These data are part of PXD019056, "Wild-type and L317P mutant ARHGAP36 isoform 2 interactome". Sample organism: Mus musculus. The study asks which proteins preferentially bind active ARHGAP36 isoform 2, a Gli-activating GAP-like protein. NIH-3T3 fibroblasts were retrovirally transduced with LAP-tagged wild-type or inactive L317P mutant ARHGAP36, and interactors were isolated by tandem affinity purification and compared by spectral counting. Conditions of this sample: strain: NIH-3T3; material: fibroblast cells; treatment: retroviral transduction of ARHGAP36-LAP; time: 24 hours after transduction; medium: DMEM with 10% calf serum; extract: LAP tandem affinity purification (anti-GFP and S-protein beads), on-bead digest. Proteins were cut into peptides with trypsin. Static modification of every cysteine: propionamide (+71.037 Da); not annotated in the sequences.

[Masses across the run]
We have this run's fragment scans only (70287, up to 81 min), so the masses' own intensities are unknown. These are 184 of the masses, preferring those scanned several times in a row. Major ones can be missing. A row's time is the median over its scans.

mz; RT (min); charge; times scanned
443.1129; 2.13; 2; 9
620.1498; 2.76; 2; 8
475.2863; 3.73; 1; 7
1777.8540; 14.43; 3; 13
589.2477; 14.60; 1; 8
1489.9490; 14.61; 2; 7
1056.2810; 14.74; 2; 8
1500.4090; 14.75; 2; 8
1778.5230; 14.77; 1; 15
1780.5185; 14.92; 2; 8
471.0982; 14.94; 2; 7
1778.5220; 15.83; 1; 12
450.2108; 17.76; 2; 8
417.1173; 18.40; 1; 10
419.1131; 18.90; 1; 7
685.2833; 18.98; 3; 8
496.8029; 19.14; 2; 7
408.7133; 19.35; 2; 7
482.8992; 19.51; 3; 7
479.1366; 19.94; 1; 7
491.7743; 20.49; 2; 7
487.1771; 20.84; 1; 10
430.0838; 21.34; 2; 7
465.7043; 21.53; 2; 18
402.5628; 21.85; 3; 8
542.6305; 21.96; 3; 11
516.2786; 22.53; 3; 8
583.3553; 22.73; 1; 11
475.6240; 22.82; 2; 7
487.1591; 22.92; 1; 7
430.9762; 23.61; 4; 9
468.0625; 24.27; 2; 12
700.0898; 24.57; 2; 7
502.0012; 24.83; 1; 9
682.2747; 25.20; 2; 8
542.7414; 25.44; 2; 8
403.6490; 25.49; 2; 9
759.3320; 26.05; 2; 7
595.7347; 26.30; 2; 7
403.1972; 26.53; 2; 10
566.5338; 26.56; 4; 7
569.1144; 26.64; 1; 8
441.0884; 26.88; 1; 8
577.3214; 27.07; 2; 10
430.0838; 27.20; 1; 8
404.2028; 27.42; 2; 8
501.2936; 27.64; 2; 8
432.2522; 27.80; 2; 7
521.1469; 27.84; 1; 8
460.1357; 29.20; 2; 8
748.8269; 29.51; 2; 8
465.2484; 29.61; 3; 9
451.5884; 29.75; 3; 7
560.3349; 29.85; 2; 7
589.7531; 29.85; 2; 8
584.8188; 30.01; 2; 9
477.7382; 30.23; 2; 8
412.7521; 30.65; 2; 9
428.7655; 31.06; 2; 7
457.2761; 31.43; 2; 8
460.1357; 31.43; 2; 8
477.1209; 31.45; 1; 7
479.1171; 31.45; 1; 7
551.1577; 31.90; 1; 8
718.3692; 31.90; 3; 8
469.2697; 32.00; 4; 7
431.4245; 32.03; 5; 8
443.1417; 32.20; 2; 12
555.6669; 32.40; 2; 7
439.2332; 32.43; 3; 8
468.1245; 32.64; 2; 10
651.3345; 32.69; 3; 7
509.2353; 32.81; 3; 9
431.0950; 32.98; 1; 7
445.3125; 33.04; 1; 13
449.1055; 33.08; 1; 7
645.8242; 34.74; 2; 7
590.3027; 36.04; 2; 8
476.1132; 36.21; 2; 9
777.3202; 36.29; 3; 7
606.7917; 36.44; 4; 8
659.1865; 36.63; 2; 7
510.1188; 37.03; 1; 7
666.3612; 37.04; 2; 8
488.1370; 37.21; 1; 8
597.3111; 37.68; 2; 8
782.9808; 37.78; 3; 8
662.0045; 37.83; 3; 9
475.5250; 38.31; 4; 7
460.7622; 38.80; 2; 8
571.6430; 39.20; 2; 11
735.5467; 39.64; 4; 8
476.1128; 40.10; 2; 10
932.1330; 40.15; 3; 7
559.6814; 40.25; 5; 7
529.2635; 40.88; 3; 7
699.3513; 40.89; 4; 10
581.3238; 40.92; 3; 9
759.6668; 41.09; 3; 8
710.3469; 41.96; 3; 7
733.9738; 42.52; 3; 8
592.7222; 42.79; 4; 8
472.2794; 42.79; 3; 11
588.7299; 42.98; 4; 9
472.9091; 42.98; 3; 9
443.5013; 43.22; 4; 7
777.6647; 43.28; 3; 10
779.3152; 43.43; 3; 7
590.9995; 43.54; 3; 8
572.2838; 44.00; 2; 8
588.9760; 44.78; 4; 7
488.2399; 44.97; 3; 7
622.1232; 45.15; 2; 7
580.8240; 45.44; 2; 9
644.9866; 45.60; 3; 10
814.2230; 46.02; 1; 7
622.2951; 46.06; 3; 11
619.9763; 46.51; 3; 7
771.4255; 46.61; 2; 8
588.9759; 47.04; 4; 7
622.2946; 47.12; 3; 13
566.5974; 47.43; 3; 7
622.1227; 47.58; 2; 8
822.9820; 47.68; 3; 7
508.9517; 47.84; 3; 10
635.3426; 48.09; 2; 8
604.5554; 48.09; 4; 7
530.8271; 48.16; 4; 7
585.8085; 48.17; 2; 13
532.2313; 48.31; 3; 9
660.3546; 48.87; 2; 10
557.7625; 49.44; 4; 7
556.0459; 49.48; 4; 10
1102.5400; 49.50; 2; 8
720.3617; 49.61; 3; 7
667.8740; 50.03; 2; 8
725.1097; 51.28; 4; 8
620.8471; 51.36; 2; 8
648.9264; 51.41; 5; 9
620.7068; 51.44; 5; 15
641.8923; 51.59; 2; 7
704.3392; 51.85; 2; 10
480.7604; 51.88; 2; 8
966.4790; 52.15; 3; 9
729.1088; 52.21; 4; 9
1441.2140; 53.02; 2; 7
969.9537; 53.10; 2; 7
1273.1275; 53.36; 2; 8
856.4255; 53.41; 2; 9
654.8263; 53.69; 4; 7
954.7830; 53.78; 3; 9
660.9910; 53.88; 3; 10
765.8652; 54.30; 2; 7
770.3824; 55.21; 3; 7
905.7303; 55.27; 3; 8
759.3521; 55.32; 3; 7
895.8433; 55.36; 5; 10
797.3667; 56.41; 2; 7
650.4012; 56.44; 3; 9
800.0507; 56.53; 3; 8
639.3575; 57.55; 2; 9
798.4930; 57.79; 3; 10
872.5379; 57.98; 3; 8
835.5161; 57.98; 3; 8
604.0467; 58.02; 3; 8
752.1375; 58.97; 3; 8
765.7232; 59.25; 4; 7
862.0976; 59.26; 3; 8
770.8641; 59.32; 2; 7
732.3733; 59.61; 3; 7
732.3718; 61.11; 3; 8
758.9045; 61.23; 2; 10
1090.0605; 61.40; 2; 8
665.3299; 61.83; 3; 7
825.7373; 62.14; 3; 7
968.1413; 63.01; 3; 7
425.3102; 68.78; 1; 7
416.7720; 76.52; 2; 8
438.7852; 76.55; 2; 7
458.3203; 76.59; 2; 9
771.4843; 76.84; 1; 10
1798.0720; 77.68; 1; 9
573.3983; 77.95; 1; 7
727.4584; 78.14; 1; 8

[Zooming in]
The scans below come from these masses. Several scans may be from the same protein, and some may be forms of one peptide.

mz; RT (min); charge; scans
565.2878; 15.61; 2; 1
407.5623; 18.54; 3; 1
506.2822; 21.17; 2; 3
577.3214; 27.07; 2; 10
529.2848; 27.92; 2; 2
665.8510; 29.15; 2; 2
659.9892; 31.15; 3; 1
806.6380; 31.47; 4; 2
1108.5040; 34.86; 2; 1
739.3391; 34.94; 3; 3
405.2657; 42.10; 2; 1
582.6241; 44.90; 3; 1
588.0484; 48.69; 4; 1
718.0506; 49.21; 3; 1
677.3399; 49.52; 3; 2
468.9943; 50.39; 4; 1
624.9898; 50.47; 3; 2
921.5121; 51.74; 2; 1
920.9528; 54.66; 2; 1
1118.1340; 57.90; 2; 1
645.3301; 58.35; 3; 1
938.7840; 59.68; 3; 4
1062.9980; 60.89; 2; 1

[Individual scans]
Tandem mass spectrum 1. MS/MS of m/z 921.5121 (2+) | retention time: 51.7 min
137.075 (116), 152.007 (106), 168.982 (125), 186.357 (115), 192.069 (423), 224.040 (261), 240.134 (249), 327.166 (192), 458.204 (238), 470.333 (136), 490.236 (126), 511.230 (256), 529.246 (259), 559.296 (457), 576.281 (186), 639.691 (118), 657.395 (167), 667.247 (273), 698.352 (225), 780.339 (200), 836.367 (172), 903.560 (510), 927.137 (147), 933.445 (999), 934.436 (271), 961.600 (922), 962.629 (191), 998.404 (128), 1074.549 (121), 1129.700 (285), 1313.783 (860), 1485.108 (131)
First choice: MASPAAPSPAPPPISPIIK
Probability: 0.90
Fragment assignments: 470.333 y4+; 961.600 y9+; 1129.700 y11+; 1313.783 y13+; 657.395 y13++; 458.204 b5+; 529.246 b6+; 511.230 b6-H2O+; 240.134 int PAA; 327.166 int ASPA

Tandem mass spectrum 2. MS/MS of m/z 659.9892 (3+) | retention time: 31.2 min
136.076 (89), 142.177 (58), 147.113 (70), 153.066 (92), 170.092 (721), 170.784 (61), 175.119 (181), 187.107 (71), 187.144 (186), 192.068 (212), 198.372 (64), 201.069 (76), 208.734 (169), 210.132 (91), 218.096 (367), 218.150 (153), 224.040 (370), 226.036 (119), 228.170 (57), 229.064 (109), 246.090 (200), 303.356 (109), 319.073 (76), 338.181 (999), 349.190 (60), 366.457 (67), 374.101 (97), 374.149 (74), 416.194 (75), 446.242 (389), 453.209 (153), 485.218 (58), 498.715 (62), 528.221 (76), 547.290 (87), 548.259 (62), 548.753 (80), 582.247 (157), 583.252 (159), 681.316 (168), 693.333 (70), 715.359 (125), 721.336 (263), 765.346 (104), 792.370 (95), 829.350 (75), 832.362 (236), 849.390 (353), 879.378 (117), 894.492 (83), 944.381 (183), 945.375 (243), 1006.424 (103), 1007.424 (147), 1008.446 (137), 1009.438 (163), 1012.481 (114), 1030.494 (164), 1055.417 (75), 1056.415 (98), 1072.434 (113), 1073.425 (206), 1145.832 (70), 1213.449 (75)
First choice: VKTEQELDSVQCTPMAK
Probability: 0.99
Fragment assignments: 147.113 y1+; 218.150 y2+; 349.190 y3+; 446.242 y4+; 547.290 y5+; 721.336 y6+; 849.390 y7+; 228.170 b2+; 715.359 b6+; 1030.494 b9+; 832.362 y7-NH3+; 416.194 y7-H2O++
Further peaks fit a co-eluting peptide: NMQDM[+15.9949]VEDYR/2 at m/z 658.76, with 175.119 y1+; 246.090 b2+; 338.181 y2+; 374.149 b3+; 453.209 y3+; 582.247 y4+; 681.316 y5+

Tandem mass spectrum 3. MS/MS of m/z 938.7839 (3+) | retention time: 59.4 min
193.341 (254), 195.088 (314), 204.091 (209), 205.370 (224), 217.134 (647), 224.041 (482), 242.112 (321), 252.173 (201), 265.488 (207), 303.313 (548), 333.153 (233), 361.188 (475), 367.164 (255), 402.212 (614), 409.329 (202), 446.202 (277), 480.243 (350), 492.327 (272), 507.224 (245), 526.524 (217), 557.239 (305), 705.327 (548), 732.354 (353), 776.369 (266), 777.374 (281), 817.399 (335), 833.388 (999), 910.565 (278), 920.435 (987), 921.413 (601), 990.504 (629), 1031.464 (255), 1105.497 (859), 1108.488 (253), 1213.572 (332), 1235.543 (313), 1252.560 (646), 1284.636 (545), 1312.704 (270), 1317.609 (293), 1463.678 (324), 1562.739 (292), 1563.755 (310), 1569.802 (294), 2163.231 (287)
First choice: none found

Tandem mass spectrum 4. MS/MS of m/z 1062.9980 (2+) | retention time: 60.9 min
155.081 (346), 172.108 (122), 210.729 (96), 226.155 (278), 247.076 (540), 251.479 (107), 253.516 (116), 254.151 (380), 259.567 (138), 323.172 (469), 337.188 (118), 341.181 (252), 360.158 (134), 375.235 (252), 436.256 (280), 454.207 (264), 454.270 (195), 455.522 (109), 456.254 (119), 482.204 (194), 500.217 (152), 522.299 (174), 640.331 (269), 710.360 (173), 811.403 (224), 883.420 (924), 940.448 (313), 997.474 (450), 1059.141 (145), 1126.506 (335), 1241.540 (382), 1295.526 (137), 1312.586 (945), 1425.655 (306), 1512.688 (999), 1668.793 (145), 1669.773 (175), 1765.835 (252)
First choice: MDLPGVSIADEGETGMFSLR
Probability: 0.99
Fragment assignments: 375.235 y3+; 522.299 y4+; 710.360 y6+; 811.403 y7+; 940.448 y8+; 997.474 y9+; 1126.506 y10+; 1241.540 y11+; 1312.586 y12+; 1425.655 y13+; 1512.688 y14+; 1668.793 y16+; 1765.835 y17+; 883.420 y17++; 247.076 b2+; 360.158 b3+; 1295.526 y12-NH3+; 155.081 int PG; 254.151 int PGV; 341.181 int PGVS

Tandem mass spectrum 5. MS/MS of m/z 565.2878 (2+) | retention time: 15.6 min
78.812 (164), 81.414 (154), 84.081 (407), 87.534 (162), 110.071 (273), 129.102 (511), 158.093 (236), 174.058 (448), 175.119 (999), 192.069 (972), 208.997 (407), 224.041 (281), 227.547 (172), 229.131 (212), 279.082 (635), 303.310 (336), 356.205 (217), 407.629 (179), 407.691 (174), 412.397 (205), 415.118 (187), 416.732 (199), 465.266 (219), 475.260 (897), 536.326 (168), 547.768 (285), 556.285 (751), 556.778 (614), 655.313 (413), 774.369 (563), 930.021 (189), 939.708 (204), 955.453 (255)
First choice: QARPSDASAAR
Probability: 0.90
Fragment assignments: 175.119 y1+; 475.260 y5+; 774.369 y8+; 356.205 b3+; 655.313 b6+; 955.453 b10+; 158.093 y1-NH3+; 229.131 y2-NH3+; 556.285 precursor-H2O++; 556.778 precursor-NH3++

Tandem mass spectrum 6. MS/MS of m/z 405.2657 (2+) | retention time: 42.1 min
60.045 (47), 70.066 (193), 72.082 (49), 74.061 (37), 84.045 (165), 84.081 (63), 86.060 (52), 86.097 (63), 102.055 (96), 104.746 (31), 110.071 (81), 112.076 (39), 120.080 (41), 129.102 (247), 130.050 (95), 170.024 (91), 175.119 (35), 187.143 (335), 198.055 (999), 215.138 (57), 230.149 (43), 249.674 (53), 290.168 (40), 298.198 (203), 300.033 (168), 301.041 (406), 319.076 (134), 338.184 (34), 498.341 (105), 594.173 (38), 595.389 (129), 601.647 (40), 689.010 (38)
First choice: TIPPLLR
Probability: 0.95
Fragment assignments: 175.119 y1+; 498.341 y4+; 249.674 y4++; 595.389 y5+; 298.198 y5++; 215.138 b2+; 74.061 a1+; 187.143 a2+; 70.066 P immonium; 86.097 L/I immonium

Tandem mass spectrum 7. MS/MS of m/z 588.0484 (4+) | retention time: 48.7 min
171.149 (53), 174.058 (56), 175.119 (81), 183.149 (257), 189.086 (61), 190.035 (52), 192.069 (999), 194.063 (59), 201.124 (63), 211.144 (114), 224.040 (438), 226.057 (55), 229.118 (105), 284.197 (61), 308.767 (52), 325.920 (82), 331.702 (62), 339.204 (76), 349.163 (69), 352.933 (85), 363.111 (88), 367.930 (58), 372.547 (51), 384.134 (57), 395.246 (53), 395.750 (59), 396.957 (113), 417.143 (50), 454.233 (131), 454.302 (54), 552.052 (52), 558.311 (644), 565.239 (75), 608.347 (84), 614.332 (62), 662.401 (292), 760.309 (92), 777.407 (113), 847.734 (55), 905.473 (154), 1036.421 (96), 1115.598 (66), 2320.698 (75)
First choice: GSKADEDGFEVVPIQDPVKYR
Probability: 0.90
Fragment assignments: 175.119 y1+; 662.401 y5+; 331.702 y5++; 905.473 y7+; 558.311 y9++; 372.547 y9+++; 760.309 b8+; 1036.421 b10+; 339.204 int PIQ; 454.233 int PIQD

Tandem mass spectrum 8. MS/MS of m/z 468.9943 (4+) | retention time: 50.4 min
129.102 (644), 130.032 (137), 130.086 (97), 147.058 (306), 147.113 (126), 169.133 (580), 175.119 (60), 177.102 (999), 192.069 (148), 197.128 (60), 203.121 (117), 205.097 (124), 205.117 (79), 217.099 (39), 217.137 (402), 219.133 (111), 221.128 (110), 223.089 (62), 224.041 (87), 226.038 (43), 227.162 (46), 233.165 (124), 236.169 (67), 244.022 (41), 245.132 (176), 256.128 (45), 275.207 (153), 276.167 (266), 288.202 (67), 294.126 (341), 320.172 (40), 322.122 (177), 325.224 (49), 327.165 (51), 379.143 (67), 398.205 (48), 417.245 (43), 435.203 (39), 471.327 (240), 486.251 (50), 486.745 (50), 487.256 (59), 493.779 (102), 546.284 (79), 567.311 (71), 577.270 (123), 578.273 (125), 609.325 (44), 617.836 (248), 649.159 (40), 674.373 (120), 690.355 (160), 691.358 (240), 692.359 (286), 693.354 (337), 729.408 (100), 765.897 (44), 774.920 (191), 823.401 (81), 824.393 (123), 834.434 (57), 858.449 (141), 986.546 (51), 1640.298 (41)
First choice: GFCFITFKEEEPVKK
Probability: 0.99
Fragment assignments: 147.113 y1+; 275.207 y2+; 471.327 y4+; 236.169 y4++; 729.408 y6+; 858.449 y7+; 986.546 y8+; 493.779 y8++; 567.311 y9++; 617.836 y10++; 674.373 y11++; 205.097 b2+; 379.143 b3+; 129.102 y1-H2O+; 130.086 y1-NH3+; 609.325 y10-NH3++; 177.102 a2+; 325.224 int PVK; 435.203 int CFI
Further peaks fit a co-eluting peptide: LMFEELR/2 at m/z 469.24, with 175.119 y1+; 245.132 b2+; 288.202 y2+; 417.245 y3+; 546.284 y4+; 693.354 y5+; 824.393 y6+

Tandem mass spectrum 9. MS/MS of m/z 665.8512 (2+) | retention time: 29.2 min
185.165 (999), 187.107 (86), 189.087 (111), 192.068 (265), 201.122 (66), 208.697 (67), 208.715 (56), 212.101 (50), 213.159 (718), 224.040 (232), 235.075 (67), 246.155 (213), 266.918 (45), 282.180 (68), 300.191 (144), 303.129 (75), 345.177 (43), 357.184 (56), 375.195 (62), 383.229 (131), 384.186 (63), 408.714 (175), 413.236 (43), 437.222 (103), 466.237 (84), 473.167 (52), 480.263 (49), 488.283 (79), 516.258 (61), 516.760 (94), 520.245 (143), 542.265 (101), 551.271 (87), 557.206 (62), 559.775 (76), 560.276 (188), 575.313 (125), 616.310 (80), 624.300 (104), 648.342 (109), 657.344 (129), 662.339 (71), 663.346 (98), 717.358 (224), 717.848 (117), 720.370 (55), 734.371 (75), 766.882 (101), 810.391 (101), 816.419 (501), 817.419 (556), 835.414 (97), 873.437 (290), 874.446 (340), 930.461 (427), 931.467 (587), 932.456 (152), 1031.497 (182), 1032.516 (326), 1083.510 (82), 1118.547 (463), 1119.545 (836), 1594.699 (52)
First choice: VLSTGGPGSSLEAR
Probability: 0.99
Fragment assignments: 246.155 y2+; 375.195 y3+; 488.283 y4+; 575.313 y5+; 662.339 y6+; 816.419 y8+; 408.714 y8++; 873.437 y9+; 437.222 y9++; 930.461 y10+; 1031.497 y11+; 516.258 y11++; 1118.547 y12+; 559.775 y12++; 616.310 y13++; 213.159 b2+; 300.191 b3+; 357.184 y3-H2O+; 282.180 b3-H2O+; 383.229 b4-H2O+; 185.165 a2+; 657.344 precursor-NH3++; 189.087 int ST; 201.122 int LS; 212.101 int GGP; 303.129 int STGG; 345.177 int GSSL

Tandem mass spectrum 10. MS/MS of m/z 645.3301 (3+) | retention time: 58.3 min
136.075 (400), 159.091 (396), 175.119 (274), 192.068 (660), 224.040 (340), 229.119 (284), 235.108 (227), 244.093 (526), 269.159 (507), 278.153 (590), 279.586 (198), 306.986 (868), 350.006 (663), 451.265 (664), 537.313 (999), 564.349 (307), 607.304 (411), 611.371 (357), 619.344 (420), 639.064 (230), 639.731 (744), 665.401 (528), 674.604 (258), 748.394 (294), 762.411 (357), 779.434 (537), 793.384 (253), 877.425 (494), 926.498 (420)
First choice: KLSYDWSQFNTLYLR
Probability: 0.99
Fragment assignments: 175.119 y1+; 451.265 y3+; 564.349 y4+; 665.401 y5+; 779.434 y6+; 926.498 y7+; 607.304 b5+; 793.384 b6+; 762.411 y6-NH3+; 136.075 Y immonium; 159.091 W immonium

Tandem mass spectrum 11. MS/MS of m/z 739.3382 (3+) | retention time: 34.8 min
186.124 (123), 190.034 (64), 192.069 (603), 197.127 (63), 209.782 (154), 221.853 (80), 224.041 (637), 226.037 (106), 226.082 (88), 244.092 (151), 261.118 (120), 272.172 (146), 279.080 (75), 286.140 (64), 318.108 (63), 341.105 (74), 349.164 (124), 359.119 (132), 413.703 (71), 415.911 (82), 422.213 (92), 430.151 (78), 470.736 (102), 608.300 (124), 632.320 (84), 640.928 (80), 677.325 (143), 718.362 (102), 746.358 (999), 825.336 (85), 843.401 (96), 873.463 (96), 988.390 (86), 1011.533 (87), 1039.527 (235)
First choice: RPQYSNPPVQGEVMEGADNQ
Probability: 0.90
Fragment assignments: 261.118 y2+; 632.320 b5+; 746.358 b6+; 843.401 b7+; 422.213 b7++; 470.736 b8++; 1039.527 b9+; 677.325 b12++; 244.092 y2-NH3+; 359.119 y3-NH3+; 430.151 y4-NH3+; 413.703 b7-NH3++; 718.362 b13-NH3++; 1011.533 a9+; 197.127 int PV; 286.140 int GEV; 608.300 int PPVQGE

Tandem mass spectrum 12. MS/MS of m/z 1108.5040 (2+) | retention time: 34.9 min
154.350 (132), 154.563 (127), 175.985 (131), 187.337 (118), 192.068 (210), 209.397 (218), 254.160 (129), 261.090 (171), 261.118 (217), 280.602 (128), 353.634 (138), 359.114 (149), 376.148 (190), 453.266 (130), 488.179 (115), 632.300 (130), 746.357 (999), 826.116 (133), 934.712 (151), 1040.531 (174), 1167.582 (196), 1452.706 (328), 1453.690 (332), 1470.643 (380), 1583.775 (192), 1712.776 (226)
First choice: RPQYSNPPVQGEVMEGADNQ
Probability: 0.90
Fragment assignments: 261.118 y2+; 376.148 y3+; 1470.643 y14+; 254.160 b2+; 632.300 b5+; 746.357 b6+; 1167.582 b10+; 1452.706 b13+; 1583.775 b14+; 1712.776 b15+; 359.114 y3-NH3+; 261.090 int ME

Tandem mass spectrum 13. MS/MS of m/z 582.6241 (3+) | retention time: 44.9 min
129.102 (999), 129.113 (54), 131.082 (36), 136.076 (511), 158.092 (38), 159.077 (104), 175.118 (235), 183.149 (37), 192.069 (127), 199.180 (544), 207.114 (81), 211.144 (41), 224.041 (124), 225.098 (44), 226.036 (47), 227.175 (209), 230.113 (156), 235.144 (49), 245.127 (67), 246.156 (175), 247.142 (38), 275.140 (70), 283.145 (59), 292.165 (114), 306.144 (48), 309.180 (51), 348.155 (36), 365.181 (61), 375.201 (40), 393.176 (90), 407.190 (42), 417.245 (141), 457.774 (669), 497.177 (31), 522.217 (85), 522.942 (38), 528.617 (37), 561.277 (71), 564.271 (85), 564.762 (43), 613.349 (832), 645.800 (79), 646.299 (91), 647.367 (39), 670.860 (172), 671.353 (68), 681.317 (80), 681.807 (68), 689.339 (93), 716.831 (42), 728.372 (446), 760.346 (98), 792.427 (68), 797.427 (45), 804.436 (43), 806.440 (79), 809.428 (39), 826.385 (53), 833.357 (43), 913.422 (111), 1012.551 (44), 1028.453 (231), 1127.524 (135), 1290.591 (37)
First choice: KKGAAWEEPSSGNGTAR
Probability: 0.90
Fragment assignments: 175.118 y1+; 246.156 y2+; 1290.591 y12+; 645.800 y12++; 681.317 y13++; 716.831 y14++; 129.102 b2++; 158.092 y1-NH3+; 129.113 R immonium; 646.299 y12++ M+1

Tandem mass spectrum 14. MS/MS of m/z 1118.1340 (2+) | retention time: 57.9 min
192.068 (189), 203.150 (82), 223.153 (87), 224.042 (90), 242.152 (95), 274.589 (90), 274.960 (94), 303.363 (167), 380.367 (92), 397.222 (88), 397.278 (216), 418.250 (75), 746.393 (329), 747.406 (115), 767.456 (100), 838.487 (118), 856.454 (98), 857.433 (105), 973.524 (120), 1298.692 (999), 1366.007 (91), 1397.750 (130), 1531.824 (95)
First choice: VLLALQEAVPEVVQPTSVQSK
Probability: 0.90
Fragment assignments: 746.393 y7+; 973.524 y9+; 1298.692 y12+; 1397.750 y13+; 397.278 b4+; 767.456 b7+; 838.487 b8+; 856.454 y8-H2O+; 857.433 y8-NH3+

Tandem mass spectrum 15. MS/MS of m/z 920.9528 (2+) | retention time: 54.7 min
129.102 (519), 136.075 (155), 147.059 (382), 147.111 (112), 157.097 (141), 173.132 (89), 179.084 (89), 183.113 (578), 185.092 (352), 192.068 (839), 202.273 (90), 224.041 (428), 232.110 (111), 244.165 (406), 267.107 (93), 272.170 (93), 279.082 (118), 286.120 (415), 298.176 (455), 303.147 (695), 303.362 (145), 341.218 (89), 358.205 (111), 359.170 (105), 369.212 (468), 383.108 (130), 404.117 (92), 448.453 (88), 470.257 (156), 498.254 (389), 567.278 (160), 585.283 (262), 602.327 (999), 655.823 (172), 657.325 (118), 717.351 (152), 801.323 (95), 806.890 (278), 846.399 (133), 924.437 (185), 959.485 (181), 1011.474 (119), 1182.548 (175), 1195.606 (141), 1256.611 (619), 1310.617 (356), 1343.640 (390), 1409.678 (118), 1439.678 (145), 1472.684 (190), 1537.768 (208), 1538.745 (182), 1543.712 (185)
First choice: SPIAESPAELEDPFNPK
Probability: 0.99
Fragment assignments: 147.111 y1+; 244.165 y2+; 358.205 y3+; 602.327 y5+; 717.351 y6+; 846.399 y7+; 959.485 y8+; 1256.611 y11+; 1343.640 y12+; 1472.684 y13+; 1543.712 y14+; 185.092 b2+; 298.176 b3+; 369.212 b4+; 498.254 b5+; 585.283 b6+; 129.102 y1-H2O+; 567.278 b6-H2O+; 157.097 a2+; 341.218 a4+; 470.257 a5+; 359.170 int PFN

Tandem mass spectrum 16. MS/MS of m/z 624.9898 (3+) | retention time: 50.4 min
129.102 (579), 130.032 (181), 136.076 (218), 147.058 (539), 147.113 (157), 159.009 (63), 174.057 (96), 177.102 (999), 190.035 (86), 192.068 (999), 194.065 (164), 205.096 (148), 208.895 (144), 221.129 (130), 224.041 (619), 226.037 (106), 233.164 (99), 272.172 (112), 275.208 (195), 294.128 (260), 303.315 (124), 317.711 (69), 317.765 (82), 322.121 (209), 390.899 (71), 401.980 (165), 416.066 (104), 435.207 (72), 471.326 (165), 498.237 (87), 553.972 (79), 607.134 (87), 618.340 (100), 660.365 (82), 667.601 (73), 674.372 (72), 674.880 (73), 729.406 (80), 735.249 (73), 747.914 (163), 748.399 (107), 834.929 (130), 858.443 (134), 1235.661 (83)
Same neutral mass as scan 8, at another charge and at about the same time. The peaks in common include scan 8's b2+, y1+, y2+, y4+, y6+, y7+ and y11++.
First choice: GFCFITFKEEEPVKK
Probability: 0.99
Fragment assignments: 147.113 y1+; 275.208 y2+; 471.326 y4+; 729.406 y6+; 858.443 y7+; 674.372 y11++; 747.914 y12++; 834.929 y13++; 205.096 b2+; 129.102 y1-H2O+; 177.102 a2+; 674.880 y11++ M+1

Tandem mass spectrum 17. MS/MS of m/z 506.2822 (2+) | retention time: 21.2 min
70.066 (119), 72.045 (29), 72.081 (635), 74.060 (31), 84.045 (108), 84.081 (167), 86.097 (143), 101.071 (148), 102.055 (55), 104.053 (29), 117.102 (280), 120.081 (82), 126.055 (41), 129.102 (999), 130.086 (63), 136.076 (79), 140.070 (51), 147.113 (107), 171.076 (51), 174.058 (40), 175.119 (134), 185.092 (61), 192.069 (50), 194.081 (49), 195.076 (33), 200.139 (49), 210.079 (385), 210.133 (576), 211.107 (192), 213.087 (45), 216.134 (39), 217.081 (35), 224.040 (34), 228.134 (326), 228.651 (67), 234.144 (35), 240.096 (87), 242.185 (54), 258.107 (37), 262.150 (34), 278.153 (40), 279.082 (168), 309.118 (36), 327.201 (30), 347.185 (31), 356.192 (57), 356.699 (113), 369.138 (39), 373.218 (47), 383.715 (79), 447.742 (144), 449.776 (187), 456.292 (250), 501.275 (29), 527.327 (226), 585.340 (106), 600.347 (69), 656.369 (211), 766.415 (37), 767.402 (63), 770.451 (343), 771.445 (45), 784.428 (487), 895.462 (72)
First choice: VQQEAPALR
Probability: 0.99
Fragment assignments: 175.119 y1+; 456.292 y4+; 228.651 y4++; 527.327 y5+; 656.369 y6+; 784.428 y7+; 228.134 b2+; 356.192 b3+; 766.415 y7-H2O+; 767.402 y7-NH3+; 383.715 y7-H2O++; 895.462 y8-NH3+; 447.742 y8-H2O++; 211.107 b2-NH3+; 200.139 a2+; 70.066 P immonium; 72.081 V immonium; 84.045 E-H2O immonium; 86.097 L/I immonium; 101.071 Q immonium; 102.055 E immonium
Further peaks fit a co-eluting peptide: IKGLVQPTR/2 at m/z 506.32, with 242.185 b2+; 373.218 y3+; 501.275 y4+; 600.347 y5+; 770.451 y7+

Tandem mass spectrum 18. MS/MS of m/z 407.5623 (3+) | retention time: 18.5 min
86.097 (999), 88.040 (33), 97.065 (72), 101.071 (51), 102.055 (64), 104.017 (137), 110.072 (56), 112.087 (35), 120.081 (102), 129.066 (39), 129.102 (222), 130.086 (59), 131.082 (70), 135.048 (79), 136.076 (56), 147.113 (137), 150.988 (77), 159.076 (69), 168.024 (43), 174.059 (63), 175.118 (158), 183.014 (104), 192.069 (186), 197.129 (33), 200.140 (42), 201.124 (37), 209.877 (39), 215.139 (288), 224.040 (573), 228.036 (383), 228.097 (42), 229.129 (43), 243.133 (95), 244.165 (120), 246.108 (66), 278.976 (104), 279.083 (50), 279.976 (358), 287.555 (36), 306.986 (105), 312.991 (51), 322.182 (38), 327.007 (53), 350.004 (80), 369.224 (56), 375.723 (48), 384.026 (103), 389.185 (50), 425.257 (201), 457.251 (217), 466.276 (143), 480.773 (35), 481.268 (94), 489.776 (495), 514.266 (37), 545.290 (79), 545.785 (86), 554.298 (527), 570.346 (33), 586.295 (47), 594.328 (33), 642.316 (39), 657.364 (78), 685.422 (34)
First choice: LEEVRQPPPR
Probability: 0.99
Fragment assignments: 175.118 y1+; 369.224 y3+; 466.276 y4+; 594.328 y5+; 375.723 y6++; 425.257 y7++; 489.776 y8++; 554.298 y9++; 243.133 b2+; 480.773 y8-H2O++; 481.268 y8-NH3++; 545.290 y9-H2O++; 545.785 y9-NH3++; 215.139 a2+; 86.097 L/I immonium; 101.071 Q immonium; 102.055 E immonium; 112.087 R-NH3 immonium

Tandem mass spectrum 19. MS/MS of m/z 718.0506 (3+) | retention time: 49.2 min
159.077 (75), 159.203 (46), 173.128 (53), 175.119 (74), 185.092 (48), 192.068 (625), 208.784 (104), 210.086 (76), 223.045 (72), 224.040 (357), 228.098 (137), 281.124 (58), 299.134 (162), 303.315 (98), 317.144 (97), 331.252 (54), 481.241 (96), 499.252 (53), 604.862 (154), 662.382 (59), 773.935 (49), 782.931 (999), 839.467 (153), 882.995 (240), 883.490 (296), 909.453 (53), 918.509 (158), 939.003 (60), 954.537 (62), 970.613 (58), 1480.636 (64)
First choice: ASSAASLPSGDLGALQGLPQRR
Probability: 0.90
Fragment assignments: 175.119 y1+; 604.862 y11++; 662.382 y12++; 782.931 y15++; 839.467 y16++; 882.995 y17++; 918.509 y18++; 159.077 b2+; 317.144 b4+; 773.935 y15-H2O++; 228.098 b3-H2O+; 299.134 b4-H2O+; 185.092 int PS; 883.490 y17++ M+1

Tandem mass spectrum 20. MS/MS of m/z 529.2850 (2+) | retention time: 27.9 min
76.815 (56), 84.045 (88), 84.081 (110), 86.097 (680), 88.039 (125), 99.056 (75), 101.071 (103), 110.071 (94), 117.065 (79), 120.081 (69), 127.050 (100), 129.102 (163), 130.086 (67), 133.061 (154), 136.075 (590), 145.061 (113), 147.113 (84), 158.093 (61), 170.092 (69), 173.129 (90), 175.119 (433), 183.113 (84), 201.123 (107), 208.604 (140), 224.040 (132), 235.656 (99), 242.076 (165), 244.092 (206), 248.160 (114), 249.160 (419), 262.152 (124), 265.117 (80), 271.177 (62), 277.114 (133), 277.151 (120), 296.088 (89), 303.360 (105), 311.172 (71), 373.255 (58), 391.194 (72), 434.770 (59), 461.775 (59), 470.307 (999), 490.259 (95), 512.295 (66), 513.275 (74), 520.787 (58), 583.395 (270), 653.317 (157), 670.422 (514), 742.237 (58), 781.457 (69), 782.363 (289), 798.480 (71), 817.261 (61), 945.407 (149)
First choice: GSDQSLPVVR
Probability: 0.99
Fragment assignments: 175.119 y1+; 373.255 y3+; 470.307 y4+; 583.395 y5+; 670.422 y6+; 798.480 y7+; 145.061 b2+; 158.093 y1-NH3+; 781.457 y7-NH3+; 127.050 b2-H2O+; 242.076 b3-H2O+; 117.065 a2+; 173.129 int SL-CO; 183.113 int SL-H2O; 201.123 int SL; 244.092 int DQ; 84.045 Q-NH3 immonium; 86.097 L/I immonium; 88.039 D immonium; 101.071 Q immonium

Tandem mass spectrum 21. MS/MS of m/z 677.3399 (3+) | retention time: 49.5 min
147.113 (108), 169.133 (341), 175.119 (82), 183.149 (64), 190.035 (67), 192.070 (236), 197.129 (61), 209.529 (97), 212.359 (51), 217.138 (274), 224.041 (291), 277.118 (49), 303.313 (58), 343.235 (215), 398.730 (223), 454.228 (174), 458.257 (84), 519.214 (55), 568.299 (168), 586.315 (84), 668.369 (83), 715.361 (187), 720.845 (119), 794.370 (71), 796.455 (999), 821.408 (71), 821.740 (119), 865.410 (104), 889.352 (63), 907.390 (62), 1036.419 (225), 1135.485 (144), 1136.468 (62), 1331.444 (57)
Against scan 7, this peptide measures about 319.17 Da lighter. Recurring here: that scan's b10+. Shifted by that mass, divided by the ion's charge: scan 7's y5+ to 343.235 (y3+ here), y7+ to 586.315 (y5+ here), y9++ to 398.730 (y7++ here).
First choice: GSKADEDGFEVVPIQDPVK
Probability: 0.90
Fragment assignments: 147.113 y1+; 343.235 y3+; 458.257 y4+; 586.315 y5+; 796.455 y7+; 398.730 y7++; 1036.419 b10+; 1135.485 b11+; 169.133 int VP-CO; 197.129 int VP; 277.118 int FE; 454.228 int PIQD

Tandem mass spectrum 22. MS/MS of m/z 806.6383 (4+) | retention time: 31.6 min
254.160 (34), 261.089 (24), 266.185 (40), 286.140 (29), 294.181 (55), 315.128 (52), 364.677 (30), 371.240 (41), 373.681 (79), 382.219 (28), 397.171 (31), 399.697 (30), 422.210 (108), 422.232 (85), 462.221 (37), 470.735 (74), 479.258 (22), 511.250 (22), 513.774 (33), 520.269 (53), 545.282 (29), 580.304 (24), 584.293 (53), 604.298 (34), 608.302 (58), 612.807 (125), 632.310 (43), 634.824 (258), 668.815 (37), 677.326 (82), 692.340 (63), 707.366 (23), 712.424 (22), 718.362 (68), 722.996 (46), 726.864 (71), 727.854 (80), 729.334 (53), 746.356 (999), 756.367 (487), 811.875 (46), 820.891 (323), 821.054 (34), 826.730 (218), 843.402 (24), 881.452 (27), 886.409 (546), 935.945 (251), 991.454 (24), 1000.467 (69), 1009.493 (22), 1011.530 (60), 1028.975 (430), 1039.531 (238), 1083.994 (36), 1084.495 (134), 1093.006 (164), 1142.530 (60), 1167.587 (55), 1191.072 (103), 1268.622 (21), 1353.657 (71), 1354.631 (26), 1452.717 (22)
Against scan 12, the neutral mass is about 1007.53 Da heavier. The peaks in common include that scan's b2+, b5+, b6+, b10+ and b13+.
First choice: RPQYSNPPVQGEVMEGADNQGAGEQGRPVR
Probability: 0.99
Fragment assignments: 371.240 y3+; 712.424 y6+; 513.774 y10++; 634.824 y12++; 692.340 y13++; 727.854 y14++; 756.367 y15++; 820.891 y16++; 886.409 y17++; 935.945 y18++; 1000.467 y19++; 1028.975 y20++; 1093.006 y21++; 1142.530 y22++; 1191.072 y23++; 826.730 y24+++; 254.160 b2+; 382.219 b3+; 545.282 b4+; 632.310 b5+; 746.356 b6+; 373.681 b6++; 843.402 b7+; 422.210 b7++; 470.735 b8++; 1039.531 b9+; 520.269 b9++; 1167.587 b10+; 584.293 b10++; 612.807 b11++; 1353.657 b12+; 677.326 b12++; 1452.717 b13+; 726.864 b13++; 881.452 y8-NH3+; 811.875 y16-H2O++; 991.454 y19-H2O++; 1083.994 y21-H2O++; 1084.495 y21-NH3++; 729.334 b6-NH3+; 364.677 b6-H2O++; 462.221 b8-NH3++; 604.298 b11-NH3++; 668.815 b12-NH3++; 718.362 a6+; 1011.530 a9+; 261.089 int ME; 286.140 int GEV; 294.181 int PPV; 315.128 int QGE; 479.258 int PPVQG; 511.250 int PVQGE; 608.302 int PPVQGE

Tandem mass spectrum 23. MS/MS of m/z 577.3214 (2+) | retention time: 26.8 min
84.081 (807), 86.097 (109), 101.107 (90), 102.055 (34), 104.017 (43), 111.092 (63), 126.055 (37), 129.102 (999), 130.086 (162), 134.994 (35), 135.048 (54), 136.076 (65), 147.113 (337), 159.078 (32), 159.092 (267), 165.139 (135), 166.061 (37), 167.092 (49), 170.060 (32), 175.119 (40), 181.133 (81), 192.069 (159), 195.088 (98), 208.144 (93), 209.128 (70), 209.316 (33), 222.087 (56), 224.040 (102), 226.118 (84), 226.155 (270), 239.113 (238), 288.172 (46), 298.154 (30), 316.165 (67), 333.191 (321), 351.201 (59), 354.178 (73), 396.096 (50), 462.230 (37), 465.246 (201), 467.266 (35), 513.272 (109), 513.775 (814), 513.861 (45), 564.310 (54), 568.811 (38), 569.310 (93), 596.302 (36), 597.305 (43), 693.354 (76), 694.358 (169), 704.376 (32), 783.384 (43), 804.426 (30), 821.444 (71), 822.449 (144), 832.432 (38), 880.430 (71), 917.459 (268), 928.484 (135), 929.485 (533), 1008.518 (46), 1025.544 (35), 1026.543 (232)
First choice: KPPQQLEWK
Probability: 0.99
Fragment assignments: 147.113 y1+; 333.191 y2+; 462.230 y3+; 928.484 y7+; 1025.544 y8+; 513.272 y8++; 226.155 b2+; 821.444 b7+; 129.102 y1-H2O+; 130.086 y1-NH3+; 316.165 y2-NH3+; 1008.518 y8-NH3+; 208.144 b2-H2O+; 209.128 b2-NH3+; 804.426 b7-NH3+; 101.107 a1+; 568.811 precursor-NH3++; 354.178 int PQQ; 564.310 int PPQQL; 596.302 int PQQLE; 693.354 int PPQQLE; 84.081 K-NH3 immonium; 86.097 L/I immonium; 102.055 E immonium; 159.092 W immonium

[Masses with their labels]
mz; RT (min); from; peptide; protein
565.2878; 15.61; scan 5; QARPSDASAAR; Wiz
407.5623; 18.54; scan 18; LEEVRQPPPR; Wiz
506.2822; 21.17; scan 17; VQQEAPALR; Ddx28
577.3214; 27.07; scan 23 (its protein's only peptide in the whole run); KPPQQLEWK; Ager (rests on one peptide)
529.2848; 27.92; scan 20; GSDQSLPVVR; Ddx28
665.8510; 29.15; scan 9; VLSTGGPGSSLEAR; Wiz
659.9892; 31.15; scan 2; VKTEQELDSVQCTPMAK; Nacc1
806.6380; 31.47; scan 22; RPQYSNPPVQGEVMEGADNQGAGEQGRPVR; Ybx1
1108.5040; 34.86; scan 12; RPQYSNPPVQGEVMEGADNQ; Ybx1
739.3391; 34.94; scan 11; RPQYSNPPVQGEVMEGADNQ; Ybx1
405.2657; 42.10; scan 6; TIPPLLR; Ddx28
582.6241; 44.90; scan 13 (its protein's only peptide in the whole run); KKGAAWEEPSSGNGTAR; Rcc2 (rests on one peptide)
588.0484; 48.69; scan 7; GSKADEDGFEVVPIQDPVKYR; Ftsj3
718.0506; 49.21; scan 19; ASSAASLPSGDLGALQGLPQRR; Arhgap23
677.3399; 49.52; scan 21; GSKADEDGFEVVPIQDPVK; Ftsj3
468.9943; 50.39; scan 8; GFCFITFKEEEPVKK; Hnrnpd
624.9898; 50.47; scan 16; GFCFITFKEEEPVKK; Hnrnpd
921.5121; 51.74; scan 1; MASPAAPSPAPPPISPIIK; Cdc42ep1
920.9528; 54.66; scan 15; SPIAESPAELEDPFNPK; Ddx28
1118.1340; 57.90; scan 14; VLLALQEAVPEVVQPTSVQSK; Ddx28
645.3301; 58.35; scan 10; KLSYDWSQFNTLYLR; Ndufaf1
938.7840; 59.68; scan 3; unknown; -
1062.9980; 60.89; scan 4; MDLPGVSIADEGETGMFSLR; Ftsj3

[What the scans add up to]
- Scans 4, 7 and 21: 3 peptides of pre-rRNA 2'-O-ribose RNA methyltransferase FTSJ3 (Ftsj3, Q9DBE9). These scans cover residues 403-422 and 632-652 of its 838 residues.
- Scans 5, 9 and 18: 3 peptides of Protein Wiz (Wiz, O88286). These scans cover residues 1146-1159, 1572-1582 and 1594-1603 of its 1684 residues.
- Scans 6, 14, 15, 17 and 20: 5 peptides of Probable ATP-dependent RNA helicase DDX28 (Ddx28, Q9CWT6). These scans cover residues 28-37, 112-120, 137-164 and 307-323 of its 540 residues.
- Scans 11, 12 and 22: 2 peptides of Y-box-binding protein 1 (Ybx1, P62960). These scans cover residues 203-232 of its 322 residues.